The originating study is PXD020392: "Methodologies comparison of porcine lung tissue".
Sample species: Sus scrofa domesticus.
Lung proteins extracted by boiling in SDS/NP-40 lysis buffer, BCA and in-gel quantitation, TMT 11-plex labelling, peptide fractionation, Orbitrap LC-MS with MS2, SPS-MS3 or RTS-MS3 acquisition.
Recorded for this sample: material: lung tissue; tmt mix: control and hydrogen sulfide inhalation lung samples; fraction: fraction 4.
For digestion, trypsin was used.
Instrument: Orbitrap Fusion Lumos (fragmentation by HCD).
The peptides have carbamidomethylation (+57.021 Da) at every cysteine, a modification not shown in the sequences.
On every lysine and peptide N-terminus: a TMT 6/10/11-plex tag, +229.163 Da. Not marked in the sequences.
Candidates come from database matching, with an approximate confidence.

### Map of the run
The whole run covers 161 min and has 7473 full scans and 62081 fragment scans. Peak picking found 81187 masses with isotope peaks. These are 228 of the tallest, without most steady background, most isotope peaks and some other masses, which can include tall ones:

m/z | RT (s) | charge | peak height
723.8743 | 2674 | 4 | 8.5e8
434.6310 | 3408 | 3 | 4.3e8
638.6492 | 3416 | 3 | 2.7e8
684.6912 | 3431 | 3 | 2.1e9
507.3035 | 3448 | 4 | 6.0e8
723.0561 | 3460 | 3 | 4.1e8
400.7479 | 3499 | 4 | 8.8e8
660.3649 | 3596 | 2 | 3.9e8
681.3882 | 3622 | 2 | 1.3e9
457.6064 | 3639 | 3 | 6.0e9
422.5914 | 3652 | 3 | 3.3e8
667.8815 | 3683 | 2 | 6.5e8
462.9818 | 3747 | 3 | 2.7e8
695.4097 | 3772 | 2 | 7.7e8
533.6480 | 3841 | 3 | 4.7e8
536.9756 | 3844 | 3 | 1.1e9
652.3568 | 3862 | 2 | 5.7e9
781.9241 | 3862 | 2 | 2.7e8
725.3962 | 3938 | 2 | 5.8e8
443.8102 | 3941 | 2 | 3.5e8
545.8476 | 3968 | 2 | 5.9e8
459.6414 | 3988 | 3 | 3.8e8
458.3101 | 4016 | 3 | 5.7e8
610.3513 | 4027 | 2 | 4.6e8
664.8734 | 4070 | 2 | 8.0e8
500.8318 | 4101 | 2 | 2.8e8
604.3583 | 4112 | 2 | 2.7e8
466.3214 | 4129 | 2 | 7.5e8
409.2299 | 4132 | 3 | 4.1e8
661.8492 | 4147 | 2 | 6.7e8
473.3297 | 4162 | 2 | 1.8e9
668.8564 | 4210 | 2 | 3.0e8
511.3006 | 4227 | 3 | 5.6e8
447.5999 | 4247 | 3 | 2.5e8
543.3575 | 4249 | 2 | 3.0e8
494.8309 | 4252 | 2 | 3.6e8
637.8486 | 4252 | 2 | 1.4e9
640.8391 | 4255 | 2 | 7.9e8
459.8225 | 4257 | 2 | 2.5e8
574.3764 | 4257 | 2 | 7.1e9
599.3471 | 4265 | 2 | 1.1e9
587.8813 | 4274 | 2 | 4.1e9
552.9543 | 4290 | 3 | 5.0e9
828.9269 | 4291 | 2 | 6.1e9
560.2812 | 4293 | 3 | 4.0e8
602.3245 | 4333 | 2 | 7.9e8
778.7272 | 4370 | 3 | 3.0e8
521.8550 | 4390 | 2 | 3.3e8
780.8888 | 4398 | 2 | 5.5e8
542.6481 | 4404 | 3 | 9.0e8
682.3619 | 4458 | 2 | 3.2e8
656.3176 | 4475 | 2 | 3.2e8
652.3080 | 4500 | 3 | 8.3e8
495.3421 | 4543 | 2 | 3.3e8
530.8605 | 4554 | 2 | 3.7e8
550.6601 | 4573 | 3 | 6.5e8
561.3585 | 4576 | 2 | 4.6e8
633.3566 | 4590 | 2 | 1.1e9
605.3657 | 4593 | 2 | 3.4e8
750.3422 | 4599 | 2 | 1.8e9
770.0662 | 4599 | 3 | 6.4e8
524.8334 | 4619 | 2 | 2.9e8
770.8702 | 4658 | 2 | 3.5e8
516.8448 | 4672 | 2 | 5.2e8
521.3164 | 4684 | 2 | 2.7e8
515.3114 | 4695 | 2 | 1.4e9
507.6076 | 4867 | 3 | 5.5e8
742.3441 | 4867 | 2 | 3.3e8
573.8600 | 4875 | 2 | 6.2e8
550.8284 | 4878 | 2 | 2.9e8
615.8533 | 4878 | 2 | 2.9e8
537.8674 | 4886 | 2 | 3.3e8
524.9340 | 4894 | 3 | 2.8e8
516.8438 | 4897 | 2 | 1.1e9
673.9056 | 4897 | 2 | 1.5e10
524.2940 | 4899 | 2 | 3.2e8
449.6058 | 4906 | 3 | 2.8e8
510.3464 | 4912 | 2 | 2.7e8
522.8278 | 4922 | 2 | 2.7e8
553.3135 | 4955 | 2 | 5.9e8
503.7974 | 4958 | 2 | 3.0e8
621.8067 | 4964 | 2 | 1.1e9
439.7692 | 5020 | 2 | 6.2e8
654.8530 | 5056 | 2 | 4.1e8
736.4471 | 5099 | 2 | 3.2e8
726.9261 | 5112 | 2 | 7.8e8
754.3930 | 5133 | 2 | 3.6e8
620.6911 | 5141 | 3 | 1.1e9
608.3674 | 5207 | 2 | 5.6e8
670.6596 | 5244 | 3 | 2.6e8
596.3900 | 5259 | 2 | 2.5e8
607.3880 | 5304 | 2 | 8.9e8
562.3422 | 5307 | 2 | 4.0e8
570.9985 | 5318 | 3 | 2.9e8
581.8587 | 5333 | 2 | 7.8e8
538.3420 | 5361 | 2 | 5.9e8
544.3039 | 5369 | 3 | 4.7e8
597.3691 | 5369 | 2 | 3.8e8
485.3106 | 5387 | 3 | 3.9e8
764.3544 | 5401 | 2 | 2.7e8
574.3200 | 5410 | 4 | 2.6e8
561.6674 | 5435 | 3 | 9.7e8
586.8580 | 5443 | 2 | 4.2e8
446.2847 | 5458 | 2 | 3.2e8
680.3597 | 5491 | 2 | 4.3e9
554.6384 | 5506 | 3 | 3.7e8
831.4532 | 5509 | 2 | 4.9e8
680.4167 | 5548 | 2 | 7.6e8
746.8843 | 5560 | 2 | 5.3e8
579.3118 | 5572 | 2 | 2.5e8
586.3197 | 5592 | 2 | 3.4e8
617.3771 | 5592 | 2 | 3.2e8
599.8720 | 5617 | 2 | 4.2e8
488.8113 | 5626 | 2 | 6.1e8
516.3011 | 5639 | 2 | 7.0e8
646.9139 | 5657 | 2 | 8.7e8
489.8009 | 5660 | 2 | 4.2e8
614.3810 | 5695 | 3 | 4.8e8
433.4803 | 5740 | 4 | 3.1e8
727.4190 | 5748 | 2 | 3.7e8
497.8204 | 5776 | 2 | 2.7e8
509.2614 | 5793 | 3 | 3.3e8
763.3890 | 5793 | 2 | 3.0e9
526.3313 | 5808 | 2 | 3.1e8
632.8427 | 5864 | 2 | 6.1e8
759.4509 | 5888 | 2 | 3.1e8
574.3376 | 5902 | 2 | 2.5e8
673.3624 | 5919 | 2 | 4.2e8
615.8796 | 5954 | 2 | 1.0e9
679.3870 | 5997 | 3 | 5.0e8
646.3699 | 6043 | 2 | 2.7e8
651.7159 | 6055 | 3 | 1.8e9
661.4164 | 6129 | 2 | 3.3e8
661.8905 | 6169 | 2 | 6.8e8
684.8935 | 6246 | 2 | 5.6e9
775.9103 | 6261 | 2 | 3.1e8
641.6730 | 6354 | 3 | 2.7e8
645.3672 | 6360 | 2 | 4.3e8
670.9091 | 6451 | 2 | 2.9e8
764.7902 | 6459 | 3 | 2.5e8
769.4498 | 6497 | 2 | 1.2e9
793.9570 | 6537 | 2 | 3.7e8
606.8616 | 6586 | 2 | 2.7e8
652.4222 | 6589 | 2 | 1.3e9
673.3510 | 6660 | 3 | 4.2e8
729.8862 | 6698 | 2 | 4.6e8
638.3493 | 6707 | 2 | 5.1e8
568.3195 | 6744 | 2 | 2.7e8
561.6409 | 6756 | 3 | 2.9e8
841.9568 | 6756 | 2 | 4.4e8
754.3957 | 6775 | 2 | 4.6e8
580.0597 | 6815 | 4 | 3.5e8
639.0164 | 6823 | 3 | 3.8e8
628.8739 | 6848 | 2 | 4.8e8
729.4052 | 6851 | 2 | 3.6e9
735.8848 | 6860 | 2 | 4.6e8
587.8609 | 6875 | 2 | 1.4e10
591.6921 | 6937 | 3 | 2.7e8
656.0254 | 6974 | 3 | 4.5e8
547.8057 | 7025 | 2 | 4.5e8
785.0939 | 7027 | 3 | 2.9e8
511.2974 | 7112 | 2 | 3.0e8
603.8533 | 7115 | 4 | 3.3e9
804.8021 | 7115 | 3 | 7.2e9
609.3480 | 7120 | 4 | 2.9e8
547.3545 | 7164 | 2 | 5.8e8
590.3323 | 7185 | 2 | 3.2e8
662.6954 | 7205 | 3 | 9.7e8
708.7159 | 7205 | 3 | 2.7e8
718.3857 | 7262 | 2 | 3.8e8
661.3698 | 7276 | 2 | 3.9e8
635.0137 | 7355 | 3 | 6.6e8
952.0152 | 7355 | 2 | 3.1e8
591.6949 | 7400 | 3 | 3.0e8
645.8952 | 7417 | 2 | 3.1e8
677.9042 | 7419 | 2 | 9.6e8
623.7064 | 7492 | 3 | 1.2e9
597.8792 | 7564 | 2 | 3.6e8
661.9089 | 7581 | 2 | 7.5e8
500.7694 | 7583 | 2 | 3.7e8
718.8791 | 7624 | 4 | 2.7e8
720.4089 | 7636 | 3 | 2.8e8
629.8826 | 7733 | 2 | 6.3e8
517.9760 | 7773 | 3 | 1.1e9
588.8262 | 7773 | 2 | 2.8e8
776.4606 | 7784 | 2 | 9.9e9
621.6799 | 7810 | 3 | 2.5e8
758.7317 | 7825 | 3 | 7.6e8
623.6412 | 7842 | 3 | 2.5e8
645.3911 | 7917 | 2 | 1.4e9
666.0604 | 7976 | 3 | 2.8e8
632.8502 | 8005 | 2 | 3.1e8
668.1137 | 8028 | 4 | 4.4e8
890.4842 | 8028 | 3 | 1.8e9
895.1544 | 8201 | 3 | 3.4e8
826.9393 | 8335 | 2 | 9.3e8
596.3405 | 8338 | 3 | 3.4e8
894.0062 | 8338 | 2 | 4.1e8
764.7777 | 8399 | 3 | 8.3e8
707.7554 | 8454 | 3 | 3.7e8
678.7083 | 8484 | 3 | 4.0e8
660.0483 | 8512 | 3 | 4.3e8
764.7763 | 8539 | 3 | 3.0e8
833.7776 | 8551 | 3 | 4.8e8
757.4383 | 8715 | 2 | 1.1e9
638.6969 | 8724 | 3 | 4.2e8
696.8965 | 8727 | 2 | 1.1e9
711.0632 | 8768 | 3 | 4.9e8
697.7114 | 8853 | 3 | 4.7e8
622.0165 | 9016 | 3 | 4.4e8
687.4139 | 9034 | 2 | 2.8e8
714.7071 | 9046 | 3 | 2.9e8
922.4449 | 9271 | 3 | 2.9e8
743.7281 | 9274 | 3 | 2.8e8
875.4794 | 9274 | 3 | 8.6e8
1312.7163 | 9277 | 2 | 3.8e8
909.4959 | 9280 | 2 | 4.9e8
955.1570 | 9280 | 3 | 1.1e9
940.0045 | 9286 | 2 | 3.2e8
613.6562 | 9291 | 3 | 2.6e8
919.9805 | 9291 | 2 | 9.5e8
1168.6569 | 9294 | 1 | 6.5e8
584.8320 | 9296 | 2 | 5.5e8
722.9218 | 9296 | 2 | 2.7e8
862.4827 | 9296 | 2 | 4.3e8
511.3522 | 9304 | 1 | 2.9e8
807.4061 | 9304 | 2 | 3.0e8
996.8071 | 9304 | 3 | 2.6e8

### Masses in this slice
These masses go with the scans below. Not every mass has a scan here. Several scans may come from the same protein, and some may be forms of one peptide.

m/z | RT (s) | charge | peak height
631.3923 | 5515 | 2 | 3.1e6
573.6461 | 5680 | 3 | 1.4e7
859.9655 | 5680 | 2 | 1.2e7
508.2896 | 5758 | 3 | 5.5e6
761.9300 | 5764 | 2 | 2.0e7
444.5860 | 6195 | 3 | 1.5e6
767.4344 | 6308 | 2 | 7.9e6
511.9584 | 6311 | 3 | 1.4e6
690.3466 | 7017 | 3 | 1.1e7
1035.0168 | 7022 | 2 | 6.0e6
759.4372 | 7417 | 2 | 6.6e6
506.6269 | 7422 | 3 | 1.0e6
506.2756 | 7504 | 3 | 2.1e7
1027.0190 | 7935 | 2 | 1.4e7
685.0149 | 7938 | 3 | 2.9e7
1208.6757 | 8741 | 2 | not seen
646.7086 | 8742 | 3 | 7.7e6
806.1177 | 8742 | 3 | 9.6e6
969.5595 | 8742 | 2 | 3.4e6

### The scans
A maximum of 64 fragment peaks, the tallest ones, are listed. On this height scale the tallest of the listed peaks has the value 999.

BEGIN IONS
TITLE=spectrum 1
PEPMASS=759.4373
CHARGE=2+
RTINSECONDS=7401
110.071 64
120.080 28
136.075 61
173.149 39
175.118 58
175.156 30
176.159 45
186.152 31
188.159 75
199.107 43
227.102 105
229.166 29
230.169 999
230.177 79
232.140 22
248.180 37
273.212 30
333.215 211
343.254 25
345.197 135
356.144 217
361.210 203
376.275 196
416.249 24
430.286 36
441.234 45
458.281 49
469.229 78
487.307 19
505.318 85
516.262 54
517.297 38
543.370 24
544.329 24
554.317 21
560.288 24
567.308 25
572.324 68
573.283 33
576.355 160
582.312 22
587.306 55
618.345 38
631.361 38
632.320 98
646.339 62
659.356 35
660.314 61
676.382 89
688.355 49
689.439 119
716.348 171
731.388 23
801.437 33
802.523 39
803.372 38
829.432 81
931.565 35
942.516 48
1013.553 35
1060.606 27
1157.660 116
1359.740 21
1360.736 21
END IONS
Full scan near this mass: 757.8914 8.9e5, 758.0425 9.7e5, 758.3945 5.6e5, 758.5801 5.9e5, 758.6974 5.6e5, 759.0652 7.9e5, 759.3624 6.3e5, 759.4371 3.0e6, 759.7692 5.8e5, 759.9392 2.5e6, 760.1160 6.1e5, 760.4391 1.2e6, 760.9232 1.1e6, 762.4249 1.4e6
Ranked matches:
  MPEEILAEK | firm, 99%
Protein: Liver carboxylesterase (Q29550)
Interpreted peaks: 376.275 -> y1 | 505.318 -> y2 | 576.355 -> y3 | 689.439 -> y4 | 802.523 -> y5 | 931.565 -> y6 | 1060.606 -> y7 | 1157.660 -> y8 | 361.210 -> b1 | 587.306 -> b3 | 716.348 -> b4 | 829.432 -> b5 | 942.516 -> b6 | 1013.553 -> b7 | 487.307 -> y2-H2O | 333.215 -> a1 | 688.355 -> a4 | 801.437 -> a5 | 356.144 -> int PEE | 469.229 -> int PEEI | 582.312 -> int PEEIL | 230.169 -> whole tag

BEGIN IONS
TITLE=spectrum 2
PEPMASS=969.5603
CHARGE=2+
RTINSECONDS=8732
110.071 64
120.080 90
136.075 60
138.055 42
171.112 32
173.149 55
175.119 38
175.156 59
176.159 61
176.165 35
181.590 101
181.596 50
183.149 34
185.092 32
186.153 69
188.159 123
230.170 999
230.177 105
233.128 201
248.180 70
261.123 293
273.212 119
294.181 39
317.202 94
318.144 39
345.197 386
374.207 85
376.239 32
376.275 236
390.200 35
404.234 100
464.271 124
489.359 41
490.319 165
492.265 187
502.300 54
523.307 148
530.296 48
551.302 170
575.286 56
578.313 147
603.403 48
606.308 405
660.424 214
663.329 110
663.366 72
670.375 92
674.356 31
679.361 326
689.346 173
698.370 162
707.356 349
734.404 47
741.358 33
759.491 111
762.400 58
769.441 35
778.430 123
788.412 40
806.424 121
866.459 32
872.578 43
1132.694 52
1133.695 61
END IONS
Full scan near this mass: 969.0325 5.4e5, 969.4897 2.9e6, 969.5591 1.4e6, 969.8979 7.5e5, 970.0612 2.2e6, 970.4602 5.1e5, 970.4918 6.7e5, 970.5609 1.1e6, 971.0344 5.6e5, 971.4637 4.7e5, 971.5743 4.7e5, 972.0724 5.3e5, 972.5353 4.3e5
Ranked matches:
  DFNTVPYIVGINK | firm, 99%
Protein: Liver carboxylesterase (Q29550)
Interpreted peaks: 376.275 -> y1 | 490.319 -> y2 | 603.403 -> y3 | 660.424 -> y4 | 759.491 -> y5 | 872.578 -> y6 | 1132.694 -> y8 | 345.197 -> b1 | 492.265 -> b2 | 606.308 -> b3 | 707.356 -> b4 | 806.424 -> b5 | 689.346 -> b4-H2O | 788.412 -> b5-H2O | 317.202 -> a1 | 464.271 -> a2 | 578.313 -> a3 | 679.361 -> a4 | 778.430 -> a5 | 374.207 -> int PYI | 530.296 -> int PYIVG | 120.080 -> imm. F | 136.075 -> imm. Y | 230.170 -> whole tag | 1133.695 -> y8 iso1

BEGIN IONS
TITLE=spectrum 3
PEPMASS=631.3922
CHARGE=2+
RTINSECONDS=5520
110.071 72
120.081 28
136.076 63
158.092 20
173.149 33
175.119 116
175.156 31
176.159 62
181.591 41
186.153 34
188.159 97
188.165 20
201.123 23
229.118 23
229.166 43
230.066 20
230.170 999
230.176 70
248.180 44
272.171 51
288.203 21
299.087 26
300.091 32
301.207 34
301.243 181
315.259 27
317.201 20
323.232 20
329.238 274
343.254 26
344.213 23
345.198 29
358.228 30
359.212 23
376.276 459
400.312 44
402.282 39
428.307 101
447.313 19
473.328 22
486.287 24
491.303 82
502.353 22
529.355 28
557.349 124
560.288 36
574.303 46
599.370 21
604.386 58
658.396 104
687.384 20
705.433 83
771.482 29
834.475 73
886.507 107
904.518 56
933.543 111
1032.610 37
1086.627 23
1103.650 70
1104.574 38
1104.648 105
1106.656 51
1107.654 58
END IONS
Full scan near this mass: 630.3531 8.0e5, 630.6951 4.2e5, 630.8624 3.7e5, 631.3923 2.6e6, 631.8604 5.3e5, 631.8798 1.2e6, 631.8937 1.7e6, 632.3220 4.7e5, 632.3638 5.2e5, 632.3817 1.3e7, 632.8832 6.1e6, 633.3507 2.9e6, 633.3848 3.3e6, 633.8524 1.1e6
Ranked matches:
  VVETLDK | firm, 99%
Protein: StAR-related lipid transfer protein 13 (STARD13, A0A8D1IZ86)
Interpreted peaks: 376.276 -> y1 | 491.303 -> y2 | 604.386 -> y3 | 705.433 -> y4 | 834.475 -> y5 | 933.543 -> y6 | 329.238 -> b1 | 428.307 -> b2 | 557.349 -> b3 | 658.396 -> b4 | 771.482 -> b5 | 886.507 -> b6 | 344.213 -> y4-H2O^2+ | 301.243 -> a1 | 400.312 -> a2 | 529.355 -> a3 | 230.170 -> whole tag

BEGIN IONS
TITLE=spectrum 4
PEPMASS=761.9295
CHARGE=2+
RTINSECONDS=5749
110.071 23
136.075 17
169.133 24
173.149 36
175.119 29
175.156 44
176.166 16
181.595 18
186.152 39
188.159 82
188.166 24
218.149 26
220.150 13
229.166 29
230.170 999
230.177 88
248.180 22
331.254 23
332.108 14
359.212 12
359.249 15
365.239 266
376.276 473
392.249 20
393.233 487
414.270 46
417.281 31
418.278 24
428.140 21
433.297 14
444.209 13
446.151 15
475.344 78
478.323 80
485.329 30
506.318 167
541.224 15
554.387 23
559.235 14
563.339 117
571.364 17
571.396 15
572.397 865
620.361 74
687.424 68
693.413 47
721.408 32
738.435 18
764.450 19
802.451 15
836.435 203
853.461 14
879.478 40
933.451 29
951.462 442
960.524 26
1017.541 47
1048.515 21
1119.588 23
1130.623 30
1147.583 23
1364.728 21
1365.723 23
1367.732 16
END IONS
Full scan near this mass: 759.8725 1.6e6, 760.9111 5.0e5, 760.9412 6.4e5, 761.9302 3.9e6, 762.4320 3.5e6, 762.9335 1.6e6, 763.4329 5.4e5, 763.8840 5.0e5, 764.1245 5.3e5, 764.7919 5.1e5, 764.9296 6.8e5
Ranked matches:
  YLGGTDDPVK | firm, 99%
Protein: Liver carboxylesterase (Q29550)
Interpreted peaks: 376.276 -> y1 | 475.344 -> y2 | 572.397 -> y3 | 687.424 -> y4 | 802.451 -> y5 | 960.524 -> y7 | 1017.541 -> y8 | 1130.623 -> y9 | 393.233 -> b1 | 506.318 -> b2 | 563.339 -> b3 | 620.361 -> b4 | 721.408 -> b5 | 836.435 -> b6 | 951.462 -> b7 | 1048.515 -> b8 | 1147.583 -> b9 | 359.249 -> y1-NH3 | 554.387 -> y3-H2O | 933.451 -> b7-H2O | 365.239 -> a1 | 478.323 -> a2 | 693.413 -> a5 | 1119.588 -> a9 | 332.108 -> int TDD | 136.075 -> imm. Y | 230.170 -> whole tag

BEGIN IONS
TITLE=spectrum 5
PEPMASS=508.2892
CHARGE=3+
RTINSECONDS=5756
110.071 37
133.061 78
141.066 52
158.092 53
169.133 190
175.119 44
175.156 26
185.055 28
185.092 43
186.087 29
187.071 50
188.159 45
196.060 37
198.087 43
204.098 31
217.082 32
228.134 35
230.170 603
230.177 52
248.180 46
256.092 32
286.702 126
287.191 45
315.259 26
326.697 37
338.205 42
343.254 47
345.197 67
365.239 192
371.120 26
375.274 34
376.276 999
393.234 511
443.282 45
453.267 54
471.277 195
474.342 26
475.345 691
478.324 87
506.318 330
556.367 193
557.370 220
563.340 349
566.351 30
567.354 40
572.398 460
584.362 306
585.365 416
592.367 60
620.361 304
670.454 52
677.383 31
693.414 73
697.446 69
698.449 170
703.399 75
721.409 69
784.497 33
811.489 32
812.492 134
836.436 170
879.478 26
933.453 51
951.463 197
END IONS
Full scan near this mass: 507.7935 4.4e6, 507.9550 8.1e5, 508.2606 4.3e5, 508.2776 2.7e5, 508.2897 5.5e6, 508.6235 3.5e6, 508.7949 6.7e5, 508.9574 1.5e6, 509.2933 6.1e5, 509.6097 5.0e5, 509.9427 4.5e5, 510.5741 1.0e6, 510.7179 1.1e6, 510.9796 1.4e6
Same neutral mass as scan 4, at another charge and at about the same time. The peaks in common include that scan's b3, b4, b5, b6, b7, y1, y2 and y3.
Ranked matches:
  YLGGTDDPVK | firm, 99%
Protein: Liver carboxylesterase (Q29550)
Interpreted peaks: 376.276 -> y1 | 475.345 -> y2 | 572.398 -> y3 | 286.702 -> y3^2+ | 393.234 -> b1 | 506.318 -> b2 | 563.340 -> b3 | 620.361 -> b4 | 721.409 -> b5 | 836.436 -> b6 | 951.463 -> b7 | 703.399 -> b5-H2O | 933.453 -> b7-H2O | 365.239 -> a1 | 478.324 -> a2 | 592.367 -> a4 | 693.414 -> a5 | 217.082 -> int TD | 228.134 -> int LGG | 230.170 -> whole tag

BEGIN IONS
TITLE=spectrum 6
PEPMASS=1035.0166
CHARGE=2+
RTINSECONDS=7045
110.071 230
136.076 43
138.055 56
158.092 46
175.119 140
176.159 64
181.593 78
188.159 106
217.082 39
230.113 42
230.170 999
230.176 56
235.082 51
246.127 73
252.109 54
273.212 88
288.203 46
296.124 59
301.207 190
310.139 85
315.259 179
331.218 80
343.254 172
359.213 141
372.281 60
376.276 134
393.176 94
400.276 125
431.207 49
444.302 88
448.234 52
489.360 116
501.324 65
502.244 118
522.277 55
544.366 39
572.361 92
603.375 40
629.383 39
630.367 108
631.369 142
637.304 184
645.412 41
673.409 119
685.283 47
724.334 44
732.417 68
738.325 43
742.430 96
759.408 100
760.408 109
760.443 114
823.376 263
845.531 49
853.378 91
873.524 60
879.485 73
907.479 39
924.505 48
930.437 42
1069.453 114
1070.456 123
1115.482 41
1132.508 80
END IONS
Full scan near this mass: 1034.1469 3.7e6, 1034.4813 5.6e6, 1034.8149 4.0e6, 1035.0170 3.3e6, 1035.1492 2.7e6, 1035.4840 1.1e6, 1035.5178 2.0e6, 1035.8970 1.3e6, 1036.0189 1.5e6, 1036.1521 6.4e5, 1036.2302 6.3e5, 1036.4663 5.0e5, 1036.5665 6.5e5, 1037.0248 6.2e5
Ranked matches:
  ITQTSLPPDM(ox)YECLR | firm, 99%
Protein: Lumican (LUM, A0A8D1H059)
Interpreted peaks: 175.119 -> y1 | 288.203 -> y2 | 448.234 -> y3 | 343.254 -> b1 | 444.302 -> b2 | 572.361 -> b3 | 673.409 -> b4 | 760.443 -> b5 | 873.524 -> b6 | 158.092 -> y1-NH3 | 431.207 -> y3-NH3 | 823.376 -> y6-CH4SO | 1132.508 -> y9-CH4SO | 742.430 -> b5-H2O | 315.259 -> a1 | 544.366 -> a3 | 645.412 -> a4 | 845.531 -> a6 | 310.139 -> int PPD | 136.076 -> imm. Y | 230.170 -> whole tag
Probably co-isolated: EYDSETDASSLNHCLQQCEDLK, 3+, precursor 1034.15. Ions: 376.276 -> y1 | 489.360 -> y2 | 522.277 -> b2 | 637.304 -> b3 | 724.334 -> b4 | 853.378 -> b5 | 1069.453 -> b7

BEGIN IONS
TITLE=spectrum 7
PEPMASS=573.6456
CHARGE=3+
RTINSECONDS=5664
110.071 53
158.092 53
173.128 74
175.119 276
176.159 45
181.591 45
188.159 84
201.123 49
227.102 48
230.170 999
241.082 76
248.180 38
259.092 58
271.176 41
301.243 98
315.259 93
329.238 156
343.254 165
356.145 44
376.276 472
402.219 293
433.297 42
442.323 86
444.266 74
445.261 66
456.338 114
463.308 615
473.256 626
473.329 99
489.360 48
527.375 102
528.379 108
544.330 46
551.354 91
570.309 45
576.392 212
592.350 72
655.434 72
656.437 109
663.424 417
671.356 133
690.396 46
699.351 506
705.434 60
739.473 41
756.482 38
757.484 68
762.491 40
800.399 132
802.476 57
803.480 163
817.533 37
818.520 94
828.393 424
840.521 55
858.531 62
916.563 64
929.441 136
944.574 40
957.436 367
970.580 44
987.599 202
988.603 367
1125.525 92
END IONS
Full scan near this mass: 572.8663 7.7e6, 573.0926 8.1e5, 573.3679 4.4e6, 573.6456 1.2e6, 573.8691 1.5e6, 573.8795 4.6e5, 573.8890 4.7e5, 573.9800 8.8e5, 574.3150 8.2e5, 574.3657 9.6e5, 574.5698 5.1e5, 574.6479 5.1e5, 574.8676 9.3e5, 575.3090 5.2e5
Ranked matches:
  GDAPEEEVSLSK | firm, 99%
Protein: Liver carboxylesterase (Q29550)
Interpreted peaks: 376.276 -> y1 | 463.308 -> y2 | 576.392 -> y3 | 663.424 -> y4 | 762.491 -> y5 | 402.219 -> b2 | 473.256 -> b3 | 570.309 -> b4 | 699.351 -> b5 | 828.393 -> b6 | 957.436 -> b7 | 1125.525 -> b9-H2O | 445.261 -> a3 | 671.356 -> a5 | 800.399 -> a6 | 929.441 -> a7 | 173.128 -> int SL-CO | 201.123 -> int SL | 227.102 -> int PE | 241.082 -> int EE-H2O | 259.092 -> int EE | 356.145 -> int PEE | 230.170 -> whole tag
Probably co-isolated: LLAQTTLR, 2+, precursor 572.87. Ions: 175.119 -> y1 | 456.338 -> b2 | 527.375 -> b3 | 655.434 -> b4 | 756.482 -> b5 | 802.476 -> y7

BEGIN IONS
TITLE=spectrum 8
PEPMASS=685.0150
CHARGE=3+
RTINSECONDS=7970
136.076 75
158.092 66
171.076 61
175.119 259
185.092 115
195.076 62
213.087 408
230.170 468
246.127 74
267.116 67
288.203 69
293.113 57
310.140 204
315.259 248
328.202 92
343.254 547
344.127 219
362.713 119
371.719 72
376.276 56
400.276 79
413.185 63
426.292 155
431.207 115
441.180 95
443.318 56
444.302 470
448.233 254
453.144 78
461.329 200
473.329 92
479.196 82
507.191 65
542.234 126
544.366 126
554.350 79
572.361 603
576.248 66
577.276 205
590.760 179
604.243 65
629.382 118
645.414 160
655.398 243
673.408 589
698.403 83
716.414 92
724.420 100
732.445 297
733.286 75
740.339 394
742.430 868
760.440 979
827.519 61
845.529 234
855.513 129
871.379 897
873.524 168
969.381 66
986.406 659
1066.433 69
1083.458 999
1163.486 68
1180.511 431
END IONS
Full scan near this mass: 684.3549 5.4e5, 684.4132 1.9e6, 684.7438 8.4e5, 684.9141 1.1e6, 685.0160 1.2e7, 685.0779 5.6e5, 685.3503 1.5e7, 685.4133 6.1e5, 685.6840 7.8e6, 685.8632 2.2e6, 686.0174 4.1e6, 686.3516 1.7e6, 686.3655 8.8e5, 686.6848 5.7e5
Compared with scan 6, this peptide measures about 16.00 Da lighter. The peaks in common include scan 6's b2, b3, b4, b5, b6, y1, y2 and y3.
Ranked matches:
  ITQTSLPPDMYECLR | firm, 99%
Protein: Lumican (LUM, A0A8D1H059)
Interpreted peaks: 175.119 -> y1 | 288.203 -> y2 | 448.233 -> y3 | 577.276 -> y4 | 740.339 -> y5 | 871.379 -> y6 | 986.406 -> y7 | 1083.458 -> y8 | 542.234 -> y8^2+ | 1180.511 -> y9 | 590.760 -> y9^2+ | 343.254 -> b1 | 444.302 -> b2 | 572.361 -> b3 | 673.408 -> b4 | 760.440 -> b5 | 873.524 -> b6 | 158.092 -> y1-NH3 | 431.207 -> y3-NH3 | 969.381 -> y7-NH3 | 1066.433 -> y8-NH3 | 1163.486 -> y9-NH3 | 426.292 -> b2-H2O | 554.350 -> b3-H2O | 655.398 -> b4-H2O | 742.430 -> b5-H2O | 855.513 -> b6-H2O | 315.259 -> a1 | 544.366 -> a3 | 645.414 -> a4 | 732.445 -> a5 | 845.529 -> a6 | 185.092 -> int PD-CO | 213.087 -> int PD | 293.113 -> int YE | 310.140 -> int PPD | 344.127 -> int PDM | 441.180 -> int PPDM | 453.144 -> int YEC | 507.191 -> int PDMY | 604.243 -> int PPDMY | 733.286 -> int PPDMYE | 136.076 -> imm. Y | 230.170 -> whole tag

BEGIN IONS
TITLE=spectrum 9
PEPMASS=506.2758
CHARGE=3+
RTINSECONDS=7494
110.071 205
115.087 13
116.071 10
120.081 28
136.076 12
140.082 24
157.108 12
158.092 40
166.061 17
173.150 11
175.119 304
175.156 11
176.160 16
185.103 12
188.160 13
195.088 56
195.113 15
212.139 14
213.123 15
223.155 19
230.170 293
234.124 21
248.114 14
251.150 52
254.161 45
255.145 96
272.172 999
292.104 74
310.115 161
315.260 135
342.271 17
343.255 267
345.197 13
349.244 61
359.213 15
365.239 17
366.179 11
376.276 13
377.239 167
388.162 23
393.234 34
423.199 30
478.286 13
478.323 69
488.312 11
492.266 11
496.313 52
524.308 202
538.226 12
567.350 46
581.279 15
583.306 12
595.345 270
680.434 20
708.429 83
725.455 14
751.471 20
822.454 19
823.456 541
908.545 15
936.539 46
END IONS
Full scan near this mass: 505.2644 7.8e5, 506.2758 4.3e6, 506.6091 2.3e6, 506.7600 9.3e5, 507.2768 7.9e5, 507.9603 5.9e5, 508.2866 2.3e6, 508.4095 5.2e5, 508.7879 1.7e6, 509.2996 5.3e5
Ranked matches:
  FFALDLHGDPR | firm, 99%
Protein: a variant or close relative of Liver carboxylesterase (Q29550)
Interpreted peaks: 175.119 -> y1 | 272.172 -> y2 | 581.279 -> y5 | 377.239 -> b1 | 524.308 -> b2 | 595.345 -> b3 | 708.429 -> b4 | 823.456 -> b5 | 936.539 -> b6 | 157.108 -> y1-H2O | 158.092 -> y1-NH3 | 254.161 -> y2-H2O | 255.145 -> y2-NH3 | 349.244 -> a1 | 496.313 -> a2 | 567.350 -> a3 | 680.434 -> a4 | 908.545 -> a6 | 195.088 -> int HG | 223.155 -> int LH-CO | 251.150 -> int LH | 310.115 -> int HGD | 366.179 -> int DLH | 423.199 -> int DLHG | 110.071 -> imm. H | 120.081 -> imm. F | 230.170 -> whole tag

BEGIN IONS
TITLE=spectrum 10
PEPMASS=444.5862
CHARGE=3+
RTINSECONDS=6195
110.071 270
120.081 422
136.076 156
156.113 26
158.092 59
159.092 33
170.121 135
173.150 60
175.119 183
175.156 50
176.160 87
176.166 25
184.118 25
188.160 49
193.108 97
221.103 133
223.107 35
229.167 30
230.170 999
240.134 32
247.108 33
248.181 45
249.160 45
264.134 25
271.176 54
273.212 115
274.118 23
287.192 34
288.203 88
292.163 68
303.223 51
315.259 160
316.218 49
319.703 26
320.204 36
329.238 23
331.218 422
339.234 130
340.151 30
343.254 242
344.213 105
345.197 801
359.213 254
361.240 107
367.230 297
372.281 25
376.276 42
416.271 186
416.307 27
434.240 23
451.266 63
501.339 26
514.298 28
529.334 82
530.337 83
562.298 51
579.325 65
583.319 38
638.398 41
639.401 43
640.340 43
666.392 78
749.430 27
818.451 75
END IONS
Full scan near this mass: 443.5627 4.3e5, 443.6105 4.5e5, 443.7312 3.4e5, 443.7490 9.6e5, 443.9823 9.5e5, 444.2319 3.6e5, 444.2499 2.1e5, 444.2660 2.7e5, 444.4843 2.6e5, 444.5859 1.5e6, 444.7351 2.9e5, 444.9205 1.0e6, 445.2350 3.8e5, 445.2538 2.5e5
Ranked matches:
  HFS(-h2o)GLQYLR | good, 90%
Protein: Lumican (LUM, A0A8D1H059)
Interpreted peaks: 175.119 -> y1 | 288.203 -> y2 | 451.266 -> y3 | 579.325 -> y4 | 749.430 -> y6 | 818.451 -> y7 | 367.230 -> b1 | 184.118 -> b1^2+ | 514.298 -> b2 | 583.319 -> b3 | 292.163 -> b3^2+ | 640.340 -> b4 | 158.092 -> y1-NH3 | 271.176 -> y2-NH3 | 434.240 -> y3-NH3 | 562.298 -> y4-NH3 | 339.234 -> a1 | 240.134 -> int S(-h2o)GL | 274.118 -> int FS(-h2o)G | 110.071 -> imm. H | 120.081 -> imm. F | 136.076 -> imm. Y | 230.170 -> whole tag

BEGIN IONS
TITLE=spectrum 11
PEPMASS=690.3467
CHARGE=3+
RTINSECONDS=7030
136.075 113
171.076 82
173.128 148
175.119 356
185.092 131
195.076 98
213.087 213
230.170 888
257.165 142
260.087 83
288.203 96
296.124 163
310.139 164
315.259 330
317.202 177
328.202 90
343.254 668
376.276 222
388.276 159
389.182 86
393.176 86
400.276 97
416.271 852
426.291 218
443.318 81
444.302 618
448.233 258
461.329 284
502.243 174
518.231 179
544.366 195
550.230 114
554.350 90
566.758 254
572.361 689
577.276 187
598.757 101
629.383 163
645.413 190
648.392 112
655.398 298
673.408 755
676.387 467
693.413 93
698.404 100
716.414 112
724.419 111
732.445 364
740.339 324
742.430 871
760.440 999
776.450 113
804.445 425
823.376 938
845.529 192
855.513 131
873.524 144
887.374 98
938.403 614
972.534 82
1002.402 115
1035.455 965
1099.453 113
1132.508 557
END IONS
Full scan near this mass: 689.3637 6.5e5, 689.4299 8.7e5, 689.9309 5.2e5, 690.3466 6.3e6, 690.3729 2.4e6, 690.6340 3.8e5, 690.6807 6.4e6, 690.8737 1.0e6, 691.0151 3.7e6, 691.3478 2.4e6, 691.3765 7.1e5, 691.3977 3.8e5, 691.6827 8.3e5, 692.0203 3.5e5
The same neutral mass as scan 6, at another charge and at about the same time. Recurring here: that scan's b2, b3, b4, b5, b6, y1, y2 and y3.
Ranked matches:
  ITQTSLPPDM(ox)YECLR | firm, 99%
Protein: Lumican (LUM, A0A8D1H059)
Interpreted peaks: 175.119 -> y1 | 288.203 -> y2 | 448.233 -> y3 | 577.276 -> y4 | 740.339 -> y5 | 887.374 -> y6 | 1002.402 -> y7 | 1099.453 -> y8 | 550.230 -> y8^2+ | 598.757 -> y9^2+ | 343.254 -> b1 | 444.302 -> b2 | 572.361 -> b3 | 673.408 -> b4 | 760.440 -> b5 | 873.524 -> b6 | 823.376 -> y6-CH4SO | 938.403 -> y7-CH4SO | 1035.455 -> y8-CH4SO | 518.231 -> y8-CH4SO^2+ | 1132.508 -> y9-CH4SO | 566.758 -> y9-CH4SO^2+ | 426.291 -> b2-H2O | 554.350 -> b3-H2O | 655.398 -> b4-H2O | 742.430 -> b5-H2O | 855.513 -> b6-H2O | 315.259 -> a1 | 544.366 -> a3 | 645.413 -> a4 | 732.445 -> a5 | 845.529 -> a6 | 185.092 -> int PD-CO | 213.087 -> int PD | 310.139 -> int PPD | 136.075 -> imm. Y | 230.170 -> whole tag

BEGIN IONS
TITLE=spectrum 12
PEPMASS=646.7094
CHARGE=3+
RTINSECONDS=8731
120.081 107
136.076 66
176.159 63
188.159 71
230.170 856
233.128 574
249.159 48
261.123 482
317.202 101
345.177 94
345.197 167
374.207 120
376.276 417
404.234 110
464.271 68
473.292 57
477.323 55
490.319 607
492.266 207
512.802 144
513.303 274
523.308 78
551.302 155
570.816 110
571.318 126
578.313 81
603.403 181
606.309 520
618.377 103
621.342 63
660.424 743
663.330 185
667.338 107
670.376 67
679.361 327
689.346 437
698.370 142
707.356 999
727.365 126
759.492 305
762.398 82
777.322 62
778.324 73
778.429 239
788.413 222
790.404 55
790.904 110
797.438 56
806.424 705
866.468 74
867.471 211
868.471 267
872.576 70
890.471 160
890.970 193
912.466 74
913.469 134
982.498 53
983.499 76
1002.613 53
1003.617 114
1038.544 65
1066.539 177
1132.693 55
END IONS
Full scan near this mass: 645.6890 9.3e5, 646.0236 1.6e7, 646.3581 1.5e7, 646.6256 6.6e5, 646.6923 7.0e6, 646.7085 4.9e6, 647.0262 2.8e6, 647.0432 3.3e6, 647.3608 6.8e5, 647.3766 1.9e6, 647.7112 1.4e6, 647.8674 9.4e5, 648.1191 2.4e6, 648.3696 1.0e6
The same neutral mass as scan 2, at another charge and at about the same time. The peaks in common include scan 2's b5, y1, y2, y3, y4, y5, y6 and y8.
Ranked matches:
  DFNTVPYIVGINK | firm, 99%
Protein: Liver carboxylesterase (Q29550)
Interpreted peaks: 376.276 -> y1 | 490.319 -> y2 | 603.403 -> y3 | 660.424 -> y4 | 759.492 -> y5 | 872.576 -> y6 | 1132.693 -> y8 | 345.197 -> b1 | 492.266 -> b2 | 606.309 -> b3 | 707.356 -> b4 | 806.424 -> b5 | 1066.539 -> b7 | 473.292 -> y2-NH3 | 689.346 -> b4-H2O | 788.413 -> b5-H2O | 317.202 -> a1 | 464.271 -> a2 | 578.313 -> a3 | 679.361 -> a4 | 778.429 -> a5 | 1038.544 -> a7 | 233.128 -> int PY-CO | 261.123 -> int PY | 374.207 -> int PYI | 120.081 -> imm. F | 136.076 -> imm. Y | 230.170 -> whole tag

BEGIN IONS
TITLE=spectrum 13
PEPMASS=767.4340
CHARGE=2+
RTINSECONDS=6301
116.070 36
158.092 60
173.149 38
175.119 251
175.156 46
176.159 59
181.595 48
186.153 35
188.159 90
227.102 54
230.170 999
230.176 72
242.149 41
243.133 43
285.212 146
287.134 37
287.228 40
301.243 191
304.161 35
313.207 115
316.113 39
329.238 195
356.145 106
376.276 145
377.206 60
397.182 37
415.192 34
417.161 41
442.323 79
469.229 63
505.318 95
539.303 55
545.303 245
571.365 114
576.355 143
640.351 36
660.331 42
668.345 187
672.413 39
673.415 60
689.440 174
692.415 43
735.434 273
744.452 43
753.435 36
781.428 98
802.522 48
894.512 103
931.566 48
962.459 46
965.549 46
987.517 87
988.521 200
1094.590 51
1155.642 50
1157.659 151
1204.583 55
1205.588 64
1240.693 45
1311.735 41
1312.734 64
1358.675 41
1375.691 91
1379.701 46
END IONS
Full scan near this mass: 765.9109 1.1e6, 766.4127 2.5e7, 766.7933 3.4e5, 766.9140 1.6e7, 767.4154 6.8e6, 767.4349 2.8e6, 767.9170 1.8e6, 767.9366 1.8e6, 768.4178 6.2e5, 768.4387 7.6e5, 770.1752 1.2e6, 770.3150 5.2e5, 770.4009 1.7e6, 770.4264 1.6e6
Compared with scan 1, the neutral mass is about 15.99 Da heavier. The peaks in common include scan 1's y1, y2, y3, y4, y5, y6 and y8. Moved by the same mass: that scan's b1 to 377.206.
Ranked matches:
  M(ox)PEEILAEK | good, 90%
Protein: Liver carboxylesterase (Q29550)
Interpreted peaks: 376.276 -> y1 | 505.318 -> y2 | 576.355 -> y3 | 689.440 -> y4 | 802.522 -> y5 | 931.566 -> y6 | 1157.659 -> y8 | 377.206 -> b1 | 672.413 -> y4-NH3 | 539.303 -> b3-CH4SO | 668.345 -> b4-CH4SO | 781.428 -> b5-CH4SO | 894.512 -> b6-CH4SO | 965.549 -> b7-CH4SO | 1094.590 -> b8-CH4SO | 735.434 -> parent-CH4SO^2+ | 230.170 -> whole tag

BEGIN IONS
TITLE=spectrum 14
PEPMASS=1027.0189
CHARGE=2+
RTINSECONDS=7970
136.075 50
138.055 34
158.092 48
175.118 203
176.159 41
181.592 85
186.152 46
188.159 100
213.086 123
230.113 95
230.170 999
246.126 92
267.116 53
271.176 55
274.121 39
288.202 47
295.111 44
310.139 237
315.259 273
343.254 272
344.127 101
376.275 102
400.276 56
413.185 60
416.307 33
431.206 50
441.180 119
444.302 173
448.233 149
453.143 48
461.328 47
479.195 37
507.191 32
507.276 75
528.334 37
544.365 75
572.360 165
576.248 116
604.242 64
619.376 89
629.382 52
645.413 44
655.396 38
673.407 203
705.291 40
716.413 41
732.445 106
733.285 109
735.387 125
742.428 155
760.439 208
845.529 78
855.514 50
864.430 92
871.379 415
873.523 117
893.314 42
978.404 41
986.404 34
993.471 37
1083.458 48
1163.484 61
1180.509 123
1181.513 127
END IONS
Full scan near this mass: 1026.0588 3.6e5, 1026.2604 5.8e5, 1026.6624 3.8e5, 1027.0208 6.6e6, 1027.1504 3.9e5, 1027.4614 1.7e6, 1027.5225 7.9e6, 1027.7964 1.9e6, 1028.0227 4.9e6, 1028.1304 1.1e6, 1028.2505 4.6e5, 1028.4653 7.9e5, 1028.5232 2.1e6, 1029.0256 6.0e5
The same neutral mass as scan 8, in a different charge state and at about the same time. Recurring here: scan 8's b6, y1, y2, y3, y6, y7, y8 and y9.
Ranked matches:
  ITQTSLPPDMYECLR | firm, 99%
Protein: Lumican (LUM, A0A8D1H059)
Interpreted peaks: 175.118 -> y1 | 288.202 -> y2 | 448.233 -> y3 | 871.379 -> y6 | 986.404 -> y7 | 1083.458 -> y8 | 1180.509 -> y9 | 343.254 -> b1 | 444.302 -> b2 | 572.360 -> b3 | 673.407 -> b4 | 760.439 -> b5 | 873.523 -> b6 | 158.092 -> y1-NH3 | 271.176 -> y2-NH3 | 431.206 -> y3-NH3 | 1163.484 -> y9-NH3 | 655.396 -> b4-H2O | 742.428 -> b5-H2O | 855.514 -> b6-H2O | 315.259 -> a1 | 416.307 -> a2 | 544.365 -> a3 | 645.413 -> a4 | 732.445 -> a5 | 845.529 -> a6 | 213.086 -> int PD | 230.113 -> int TQ | 246.126 -> int CL-CO | 267.116 -> int MY-CO | 274.121 -> int CL | 295.111 -> int MY | 310.139 -> int PPD | 344.127 -> int PDM | 441.180 -> int PPDM | 453.143 -> int YEC | 507.191 -> int PDMY | 604.242 -> int PPDMY | 733.285 -> int PPDMYE | 136.075 -> imm. Y | 230.170 -> whole tag | 1181.513 -> y9 iso1

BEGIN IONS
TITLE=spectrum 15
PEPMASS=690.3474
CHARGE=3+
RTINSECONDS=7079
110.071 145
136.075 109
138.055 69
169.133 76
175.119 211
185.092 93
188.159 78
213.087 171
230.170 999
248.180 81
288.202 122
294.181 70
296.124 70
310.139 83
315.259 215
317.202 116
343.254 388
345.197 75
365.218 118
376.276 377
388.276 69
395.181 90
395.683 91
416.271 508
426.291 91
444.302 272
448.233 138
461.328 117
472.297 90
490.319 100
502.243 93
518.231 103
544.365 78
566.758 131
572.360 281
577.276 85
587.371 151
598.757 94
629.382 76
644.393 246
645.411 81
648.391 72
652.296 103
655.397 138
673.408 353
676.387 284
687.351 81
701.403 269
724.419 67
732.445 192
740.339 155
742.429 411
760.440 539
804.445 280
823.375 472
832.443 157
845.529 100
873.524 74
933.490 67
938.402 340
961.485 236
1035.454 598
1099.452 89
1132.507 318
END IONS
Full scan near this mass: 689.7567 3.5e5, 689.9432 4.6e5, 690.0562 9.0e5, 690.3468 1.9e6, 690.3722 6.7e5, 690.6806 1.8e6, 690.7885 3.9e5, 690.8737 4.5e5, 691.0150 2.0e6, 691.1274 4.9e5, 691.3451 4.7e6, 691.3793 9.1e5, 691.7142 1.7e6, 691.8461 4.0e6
Same neutral mass as scan 6, at another charge. The peaks in common include that scan's b2, b3, b4, b5, b6, y1, y2 and y3.
Ranked matches:
  ITQTSLPPDM(ox)YECLR | firm, 99%
Protein: Lumican (LUM, A0A8D1H059)
Interpreted peaks: 175.119 -> y1 | 288.202 -> y2 | 448.233 -> y3 | 577.276 -> y4 | 740.339 -> y5 | 1099.452 -> y8 | 598.757 -> y9^2+ | 343.254 -> b1 | 444.302 -> b2 | 572.360 -> b3 | 673.408 -> b4 | 760.440 -> b5 | 873.524 -> b6 | 823.375 -> y6-CH4SO | 938.402 -> y7-CH4SO | 1035.454 -> y8-CH4SO | 1132.507 -> y9-CH4SO | 566.758 -> y9-CH4SO^2+ | 426.291 -> b2-H2O | 655.397 -> b4-H2O | 742.429 -> b5-H2O | 315.259 -> a1 | 544.365 -> a3 | 645.411 -> a4 | 732.445 -> a5 | 845.529 -> a6 | 310.139 -> int PPD | 136.075 -> imm. Y | 230.170 -> whole tag

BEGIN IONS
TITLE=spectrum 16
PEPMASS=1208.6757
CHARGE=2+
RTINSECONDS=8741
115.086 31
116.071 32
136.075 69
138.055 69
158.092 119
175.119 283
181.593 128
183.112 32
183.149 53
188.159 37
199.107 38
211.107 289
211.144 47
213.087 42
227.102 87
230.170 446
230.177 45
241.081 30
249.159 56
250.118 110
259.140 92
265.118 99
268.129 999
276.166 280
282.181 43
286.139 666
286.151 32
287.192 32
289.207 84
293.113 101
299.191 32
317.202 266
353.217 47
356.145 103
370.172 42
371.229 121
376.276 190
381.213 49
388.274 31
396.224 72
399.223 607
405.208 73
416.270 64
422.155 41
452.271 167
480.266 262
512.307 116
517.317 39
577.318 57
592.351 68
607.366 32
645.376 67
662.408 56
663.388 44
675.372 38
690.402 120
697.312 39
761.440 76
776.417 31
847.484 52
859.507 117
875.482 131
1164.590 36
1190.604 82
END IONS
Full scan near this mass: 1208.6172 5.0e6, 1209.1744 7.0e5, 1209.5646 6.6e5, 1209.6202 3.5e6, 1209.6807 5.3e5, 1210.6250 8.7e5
Ranked matches:
  SYPIANIPEELTPVATDK | firm, 99%
Protein: Liver carboxylesterase (Q29550)
Interpreted peaks: 376.276 -> y1 | 592.351 -> y3 | 663.388 -> y4 | 859.507 -> y6 | 317.202 -> b1 | 480.266 -> b2 | 577.318 -> b3 | 690.402 -> b4 | 761.440 -> b5 | 875.482 -> b6 | 645.376 -> y4-H2O | 289.207 -> a1 | 452.271 -> a2 | 662.408 -> a4 | 847.484 -> a6 | 282.181 -> int PIA | 356.145 -> int PEE | 396.224 -> int PIAN | 136.075 -> imm. Y | 230.170 -> whole tag

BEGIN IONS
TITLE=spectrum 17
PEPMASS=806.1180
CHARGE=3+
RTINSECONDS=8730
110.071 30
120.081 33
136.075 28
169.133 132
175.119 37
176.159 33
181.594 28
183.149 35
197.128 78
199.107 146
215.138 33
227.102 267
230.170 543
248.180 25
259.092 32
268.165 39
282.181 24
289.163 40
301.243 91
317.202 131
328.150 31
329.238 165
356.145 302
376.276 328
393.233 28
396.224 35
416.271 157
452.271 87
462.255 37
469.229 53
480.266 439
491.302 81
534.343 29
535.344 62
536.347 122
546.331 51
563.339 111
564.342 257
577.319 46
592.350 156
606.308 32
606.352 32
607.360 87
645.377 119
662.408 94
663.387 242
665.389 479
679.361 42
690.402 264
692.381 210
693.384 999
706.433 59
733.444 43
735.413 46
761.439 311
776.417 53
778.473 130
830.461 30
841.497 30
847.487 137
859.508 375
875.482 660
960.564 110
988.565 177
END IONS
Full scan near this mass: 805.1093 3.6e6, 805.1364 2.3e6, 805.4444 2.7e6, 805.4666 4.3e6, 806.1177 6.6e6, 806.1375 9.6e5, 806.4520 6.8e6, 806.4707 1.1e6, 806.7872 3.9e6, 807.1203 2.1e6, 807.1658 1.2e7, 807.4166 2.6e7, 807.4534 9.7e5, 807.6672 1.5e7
The same neutral mass as scan 16, in a different charge state and at about the same time. Recurring here: scan 16's b3, b4, b5, b6, y1, y3, y4 and y6.
Ranked matches:
  SYPIANIPEELTPVATDK | firm, 99%
Protein: Liver carboxylesterase (Q29550)
Interpreted peaks: 376.276 -> y1 | 491.302 -> y2 | 592.350 -> y3 | 663.387 -> y4 | 859.508 -> y6 | 960.564 -> y7 | 317.202 -> b1 | 480.266 -> b2 | 577.319 -> b3 | 690.402 -> b4 | 761.439 -> b5 | 875.482 -> b6 | 988.565 -> b7 | 645.377 -> y4-H2O | 841.497 -> y6-H2O | 462.255 -> b2-H2O | 452.271 -> a2 | 662.408 -> a4 | 733.444 -> a5 | 847.487 -> a6 | 268.165 -> int PVA | 282.181 -> int PIA | 356.145 -> int PEE | 396.224 -> int PIAN | 469.229 -> int IPEE | 136.075 -> imm. Y | 230.170 -> whole tag

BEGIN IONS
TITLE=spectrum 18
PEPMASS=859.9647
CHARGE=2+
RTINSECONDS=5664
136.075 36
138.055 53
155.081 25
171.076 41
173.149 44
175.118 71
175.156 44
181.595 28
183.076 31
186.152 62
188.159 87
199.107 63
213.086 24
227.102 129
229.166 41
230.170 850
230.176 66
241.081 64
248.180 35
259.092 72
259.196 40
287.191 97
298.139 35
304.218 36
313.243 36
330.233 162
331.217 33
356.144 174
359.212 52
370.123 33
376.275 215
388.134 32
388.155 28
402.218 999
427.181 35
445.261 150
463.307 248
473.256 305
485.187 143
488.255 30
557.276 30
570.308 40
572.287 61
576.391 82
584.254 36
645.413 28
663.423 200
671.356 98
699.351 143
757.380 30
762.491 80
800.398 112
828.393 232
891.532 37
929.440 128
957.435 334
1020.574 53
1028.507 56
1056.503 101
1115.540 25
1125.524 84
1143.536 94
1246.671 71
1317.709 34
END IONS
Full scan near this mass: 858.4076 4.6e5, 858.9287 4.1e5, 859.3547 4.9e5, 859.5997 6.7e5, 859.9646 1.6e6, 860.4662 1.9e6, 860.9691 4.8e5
The same neutral mass as scan 7, at another charge and at about the same time. Shared peaks include scan 7's b5, b6, b7, y1, y2, y3, y4 and y5.
Ranked matches:
  GDAPEEEVSLSK | firm, 99%
Protein: Liver carboxylesterase (Q29550)
Interpreted peaks: 376.275 -> y1 | 463.307 -> y2 | 576.391 -> y3 | 663.423 -> y4 | 762.491 -> y5 | 891.532 -> y6 | 1020.574 -> y7 | 1246.671 -> y9 | 1317.709 -> y10 | 287.191 -> b1 | 402.218 -> b2 | 473.256 -> b3 | 570.308 -> b4 | 699.351 -> b5 | 828.393 -> b6 | 957.435 -> b7 | 1056.503 -> b8 | 1143.536 -> b9 | 645.413 -> y4-H2O | 1125.524 -> b9-H2O | 259.196 -> a1 | 445.261 -> a3 | 671.356 -> a5 | 800.398 -> a6 | 929.440 -> a7 | 1028.507 -> a8 | 1115.540 -> a9 | 199.107 -> int PE-CO | 227.102 -> int PE | 241.081 -> int EE-H2O | 259.092 -> int EE | 298.139 -> int APE | 356.144 -> int PEE | 370.123 -> int EEE-H2O | 388.134 -> int EEE | 427.181 -> int APEE | 485.187 -> int PEEE | 584.254 -> int PEEEV | 230.170 -> whole tag

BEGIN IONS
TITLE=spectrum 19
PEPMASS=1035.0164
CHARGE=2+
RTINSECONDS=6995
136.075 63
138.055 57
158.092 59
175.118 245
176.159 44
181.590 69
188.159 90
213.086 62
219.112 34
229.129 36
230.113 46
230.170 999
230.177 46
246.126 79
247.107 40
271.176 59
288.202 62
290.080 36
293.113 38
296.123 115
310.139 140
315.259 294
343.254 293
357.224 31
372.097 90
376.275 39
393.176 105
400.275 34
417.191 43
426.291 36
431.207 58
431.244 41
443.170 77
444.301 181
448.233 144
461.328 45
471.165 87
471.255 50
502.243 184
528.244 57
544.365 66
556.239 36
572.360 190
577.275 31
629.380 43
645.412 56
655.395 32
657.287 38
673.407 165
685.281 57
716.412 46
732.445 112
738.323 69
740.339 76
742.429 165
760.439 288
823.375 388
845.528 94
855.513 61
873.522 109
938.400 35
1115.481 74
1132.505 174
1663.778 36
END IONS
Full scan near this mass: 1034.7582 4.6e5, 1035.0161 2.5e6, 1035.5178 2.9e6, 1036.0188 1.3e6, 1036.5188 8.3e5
The same neutral mass as scan 11, in a different charge state. Shared peaks include that scan's b4, b5, b6, y1, y2, y3, y4 and y5.
Ranked matches:
  ITQTSLPPDM(ox)YECLR | firm, 99%
Protein: Lumican (LUM, A0A8D1H059)
Interpreted peaks: 175.118 -> y1 | 288.202 -> y2 | 448.233 -> y3 | 577.275 -> y4 | 740.339 -> y5 | 343.254 -> b1 | 444.301 -> b2 | 572.360 -> b3 | 673.407 -> b4 | 760.439 -> b5 | 873.522 -> b6 | 158.092 -> y1-NH3 | 271.176 -> y2-NH3 | 431.207 -> y3-NH3 | 823.375 -> y6-CH4SO | 938.400 -> y7-CH4SO | 1132.505 -> y9-CH4SO | 426.291 -> b2-H2O | 655.395 -> b4-H2O | 742.429 -> b5-H2O | 855.513 -> b6-H2O | 315.259 -> a1 | 544.365 -> a3 | 645.412 -> a4 | 732.445 -> a5 | 845.528 -> a6 | 310.139 -> int PPD | 136.075 -> imm. Y | 230.170 -> whole tag

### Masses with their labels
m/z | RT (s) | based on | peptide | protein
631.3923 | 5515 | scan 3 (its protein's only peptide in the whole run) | VVETLDK | STARD13 (rests on one peptide)
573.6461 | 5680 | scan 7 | GDAPEEEVSLSK | Liver carboxylesterase (Q29550)
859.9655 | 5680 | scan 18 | GDAPEEEVSLSK | Liver carboxylesterase (Q29550)
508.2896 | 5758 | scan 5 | YLGGTDDPVK | Liver carboxylesterase (Q29550)
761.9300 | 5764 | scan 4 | YLGGTDDPVK | Liver carboxylesterase (Q29550)
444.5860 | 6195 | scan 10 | HFS(-h2o)GLQYLR | LUM
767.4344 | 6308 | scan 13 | M(ox)PEEILAEK | Liver carboxylesterase (Q29550)
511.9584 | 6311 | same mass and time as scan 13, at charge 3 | M(ox)PEEILAEK | Liver carboxylesterase (Q29550)
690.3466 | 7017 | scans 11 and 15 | ITQTSLPPDM(ox)YECLR | LUM
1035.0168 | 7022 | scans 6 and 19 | ITQTSLPPDM(ox)YECLR | LUM
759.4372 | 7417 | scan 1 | MPEEILAEK | Liver carboxylesterase (Q29550)
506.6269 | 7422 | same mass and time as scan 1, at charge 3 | MPEEILAEK | Liver carboxylesterase (Q29550)
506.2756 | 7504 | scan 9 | FFALDLHGDPR | a variant or close relative of Liver carboxylesterase (Q29550)
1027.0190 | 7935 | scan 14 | ITQTSLPPDMYECLR | LUM
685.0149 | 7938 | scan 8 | ITQTSLPPDMYECLR | LUM
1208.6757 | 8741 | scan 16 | SYPIANIPEELTPVATDK | Liver carboxylesterase (Q29550)
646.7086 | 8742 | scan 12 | DFNTVPYIVGINK | Liver carboxylesterase (Q29550)
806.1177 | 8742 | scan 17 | SYPIANIPEELTPVATDK | Liver carboxylesterase (Q29550)
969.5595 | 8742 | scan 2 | DFNTVPYIVGINK | Liver carboxylesterase (Q29550)

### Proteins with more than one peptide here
- Scans 1, 2, 4, 5, 7, 9, 12, 13, 16, 17 and 18: 6 peptides of Liver carboxylesterase (Q29550) or of its close relatives.
- Scans 6, 8, 10, 11, 14, 15 and 19: 2 peptides of Lumican (LUM, A0A8D1H059). These scans cover residues 239-247 and 328-342 of its 350 residues.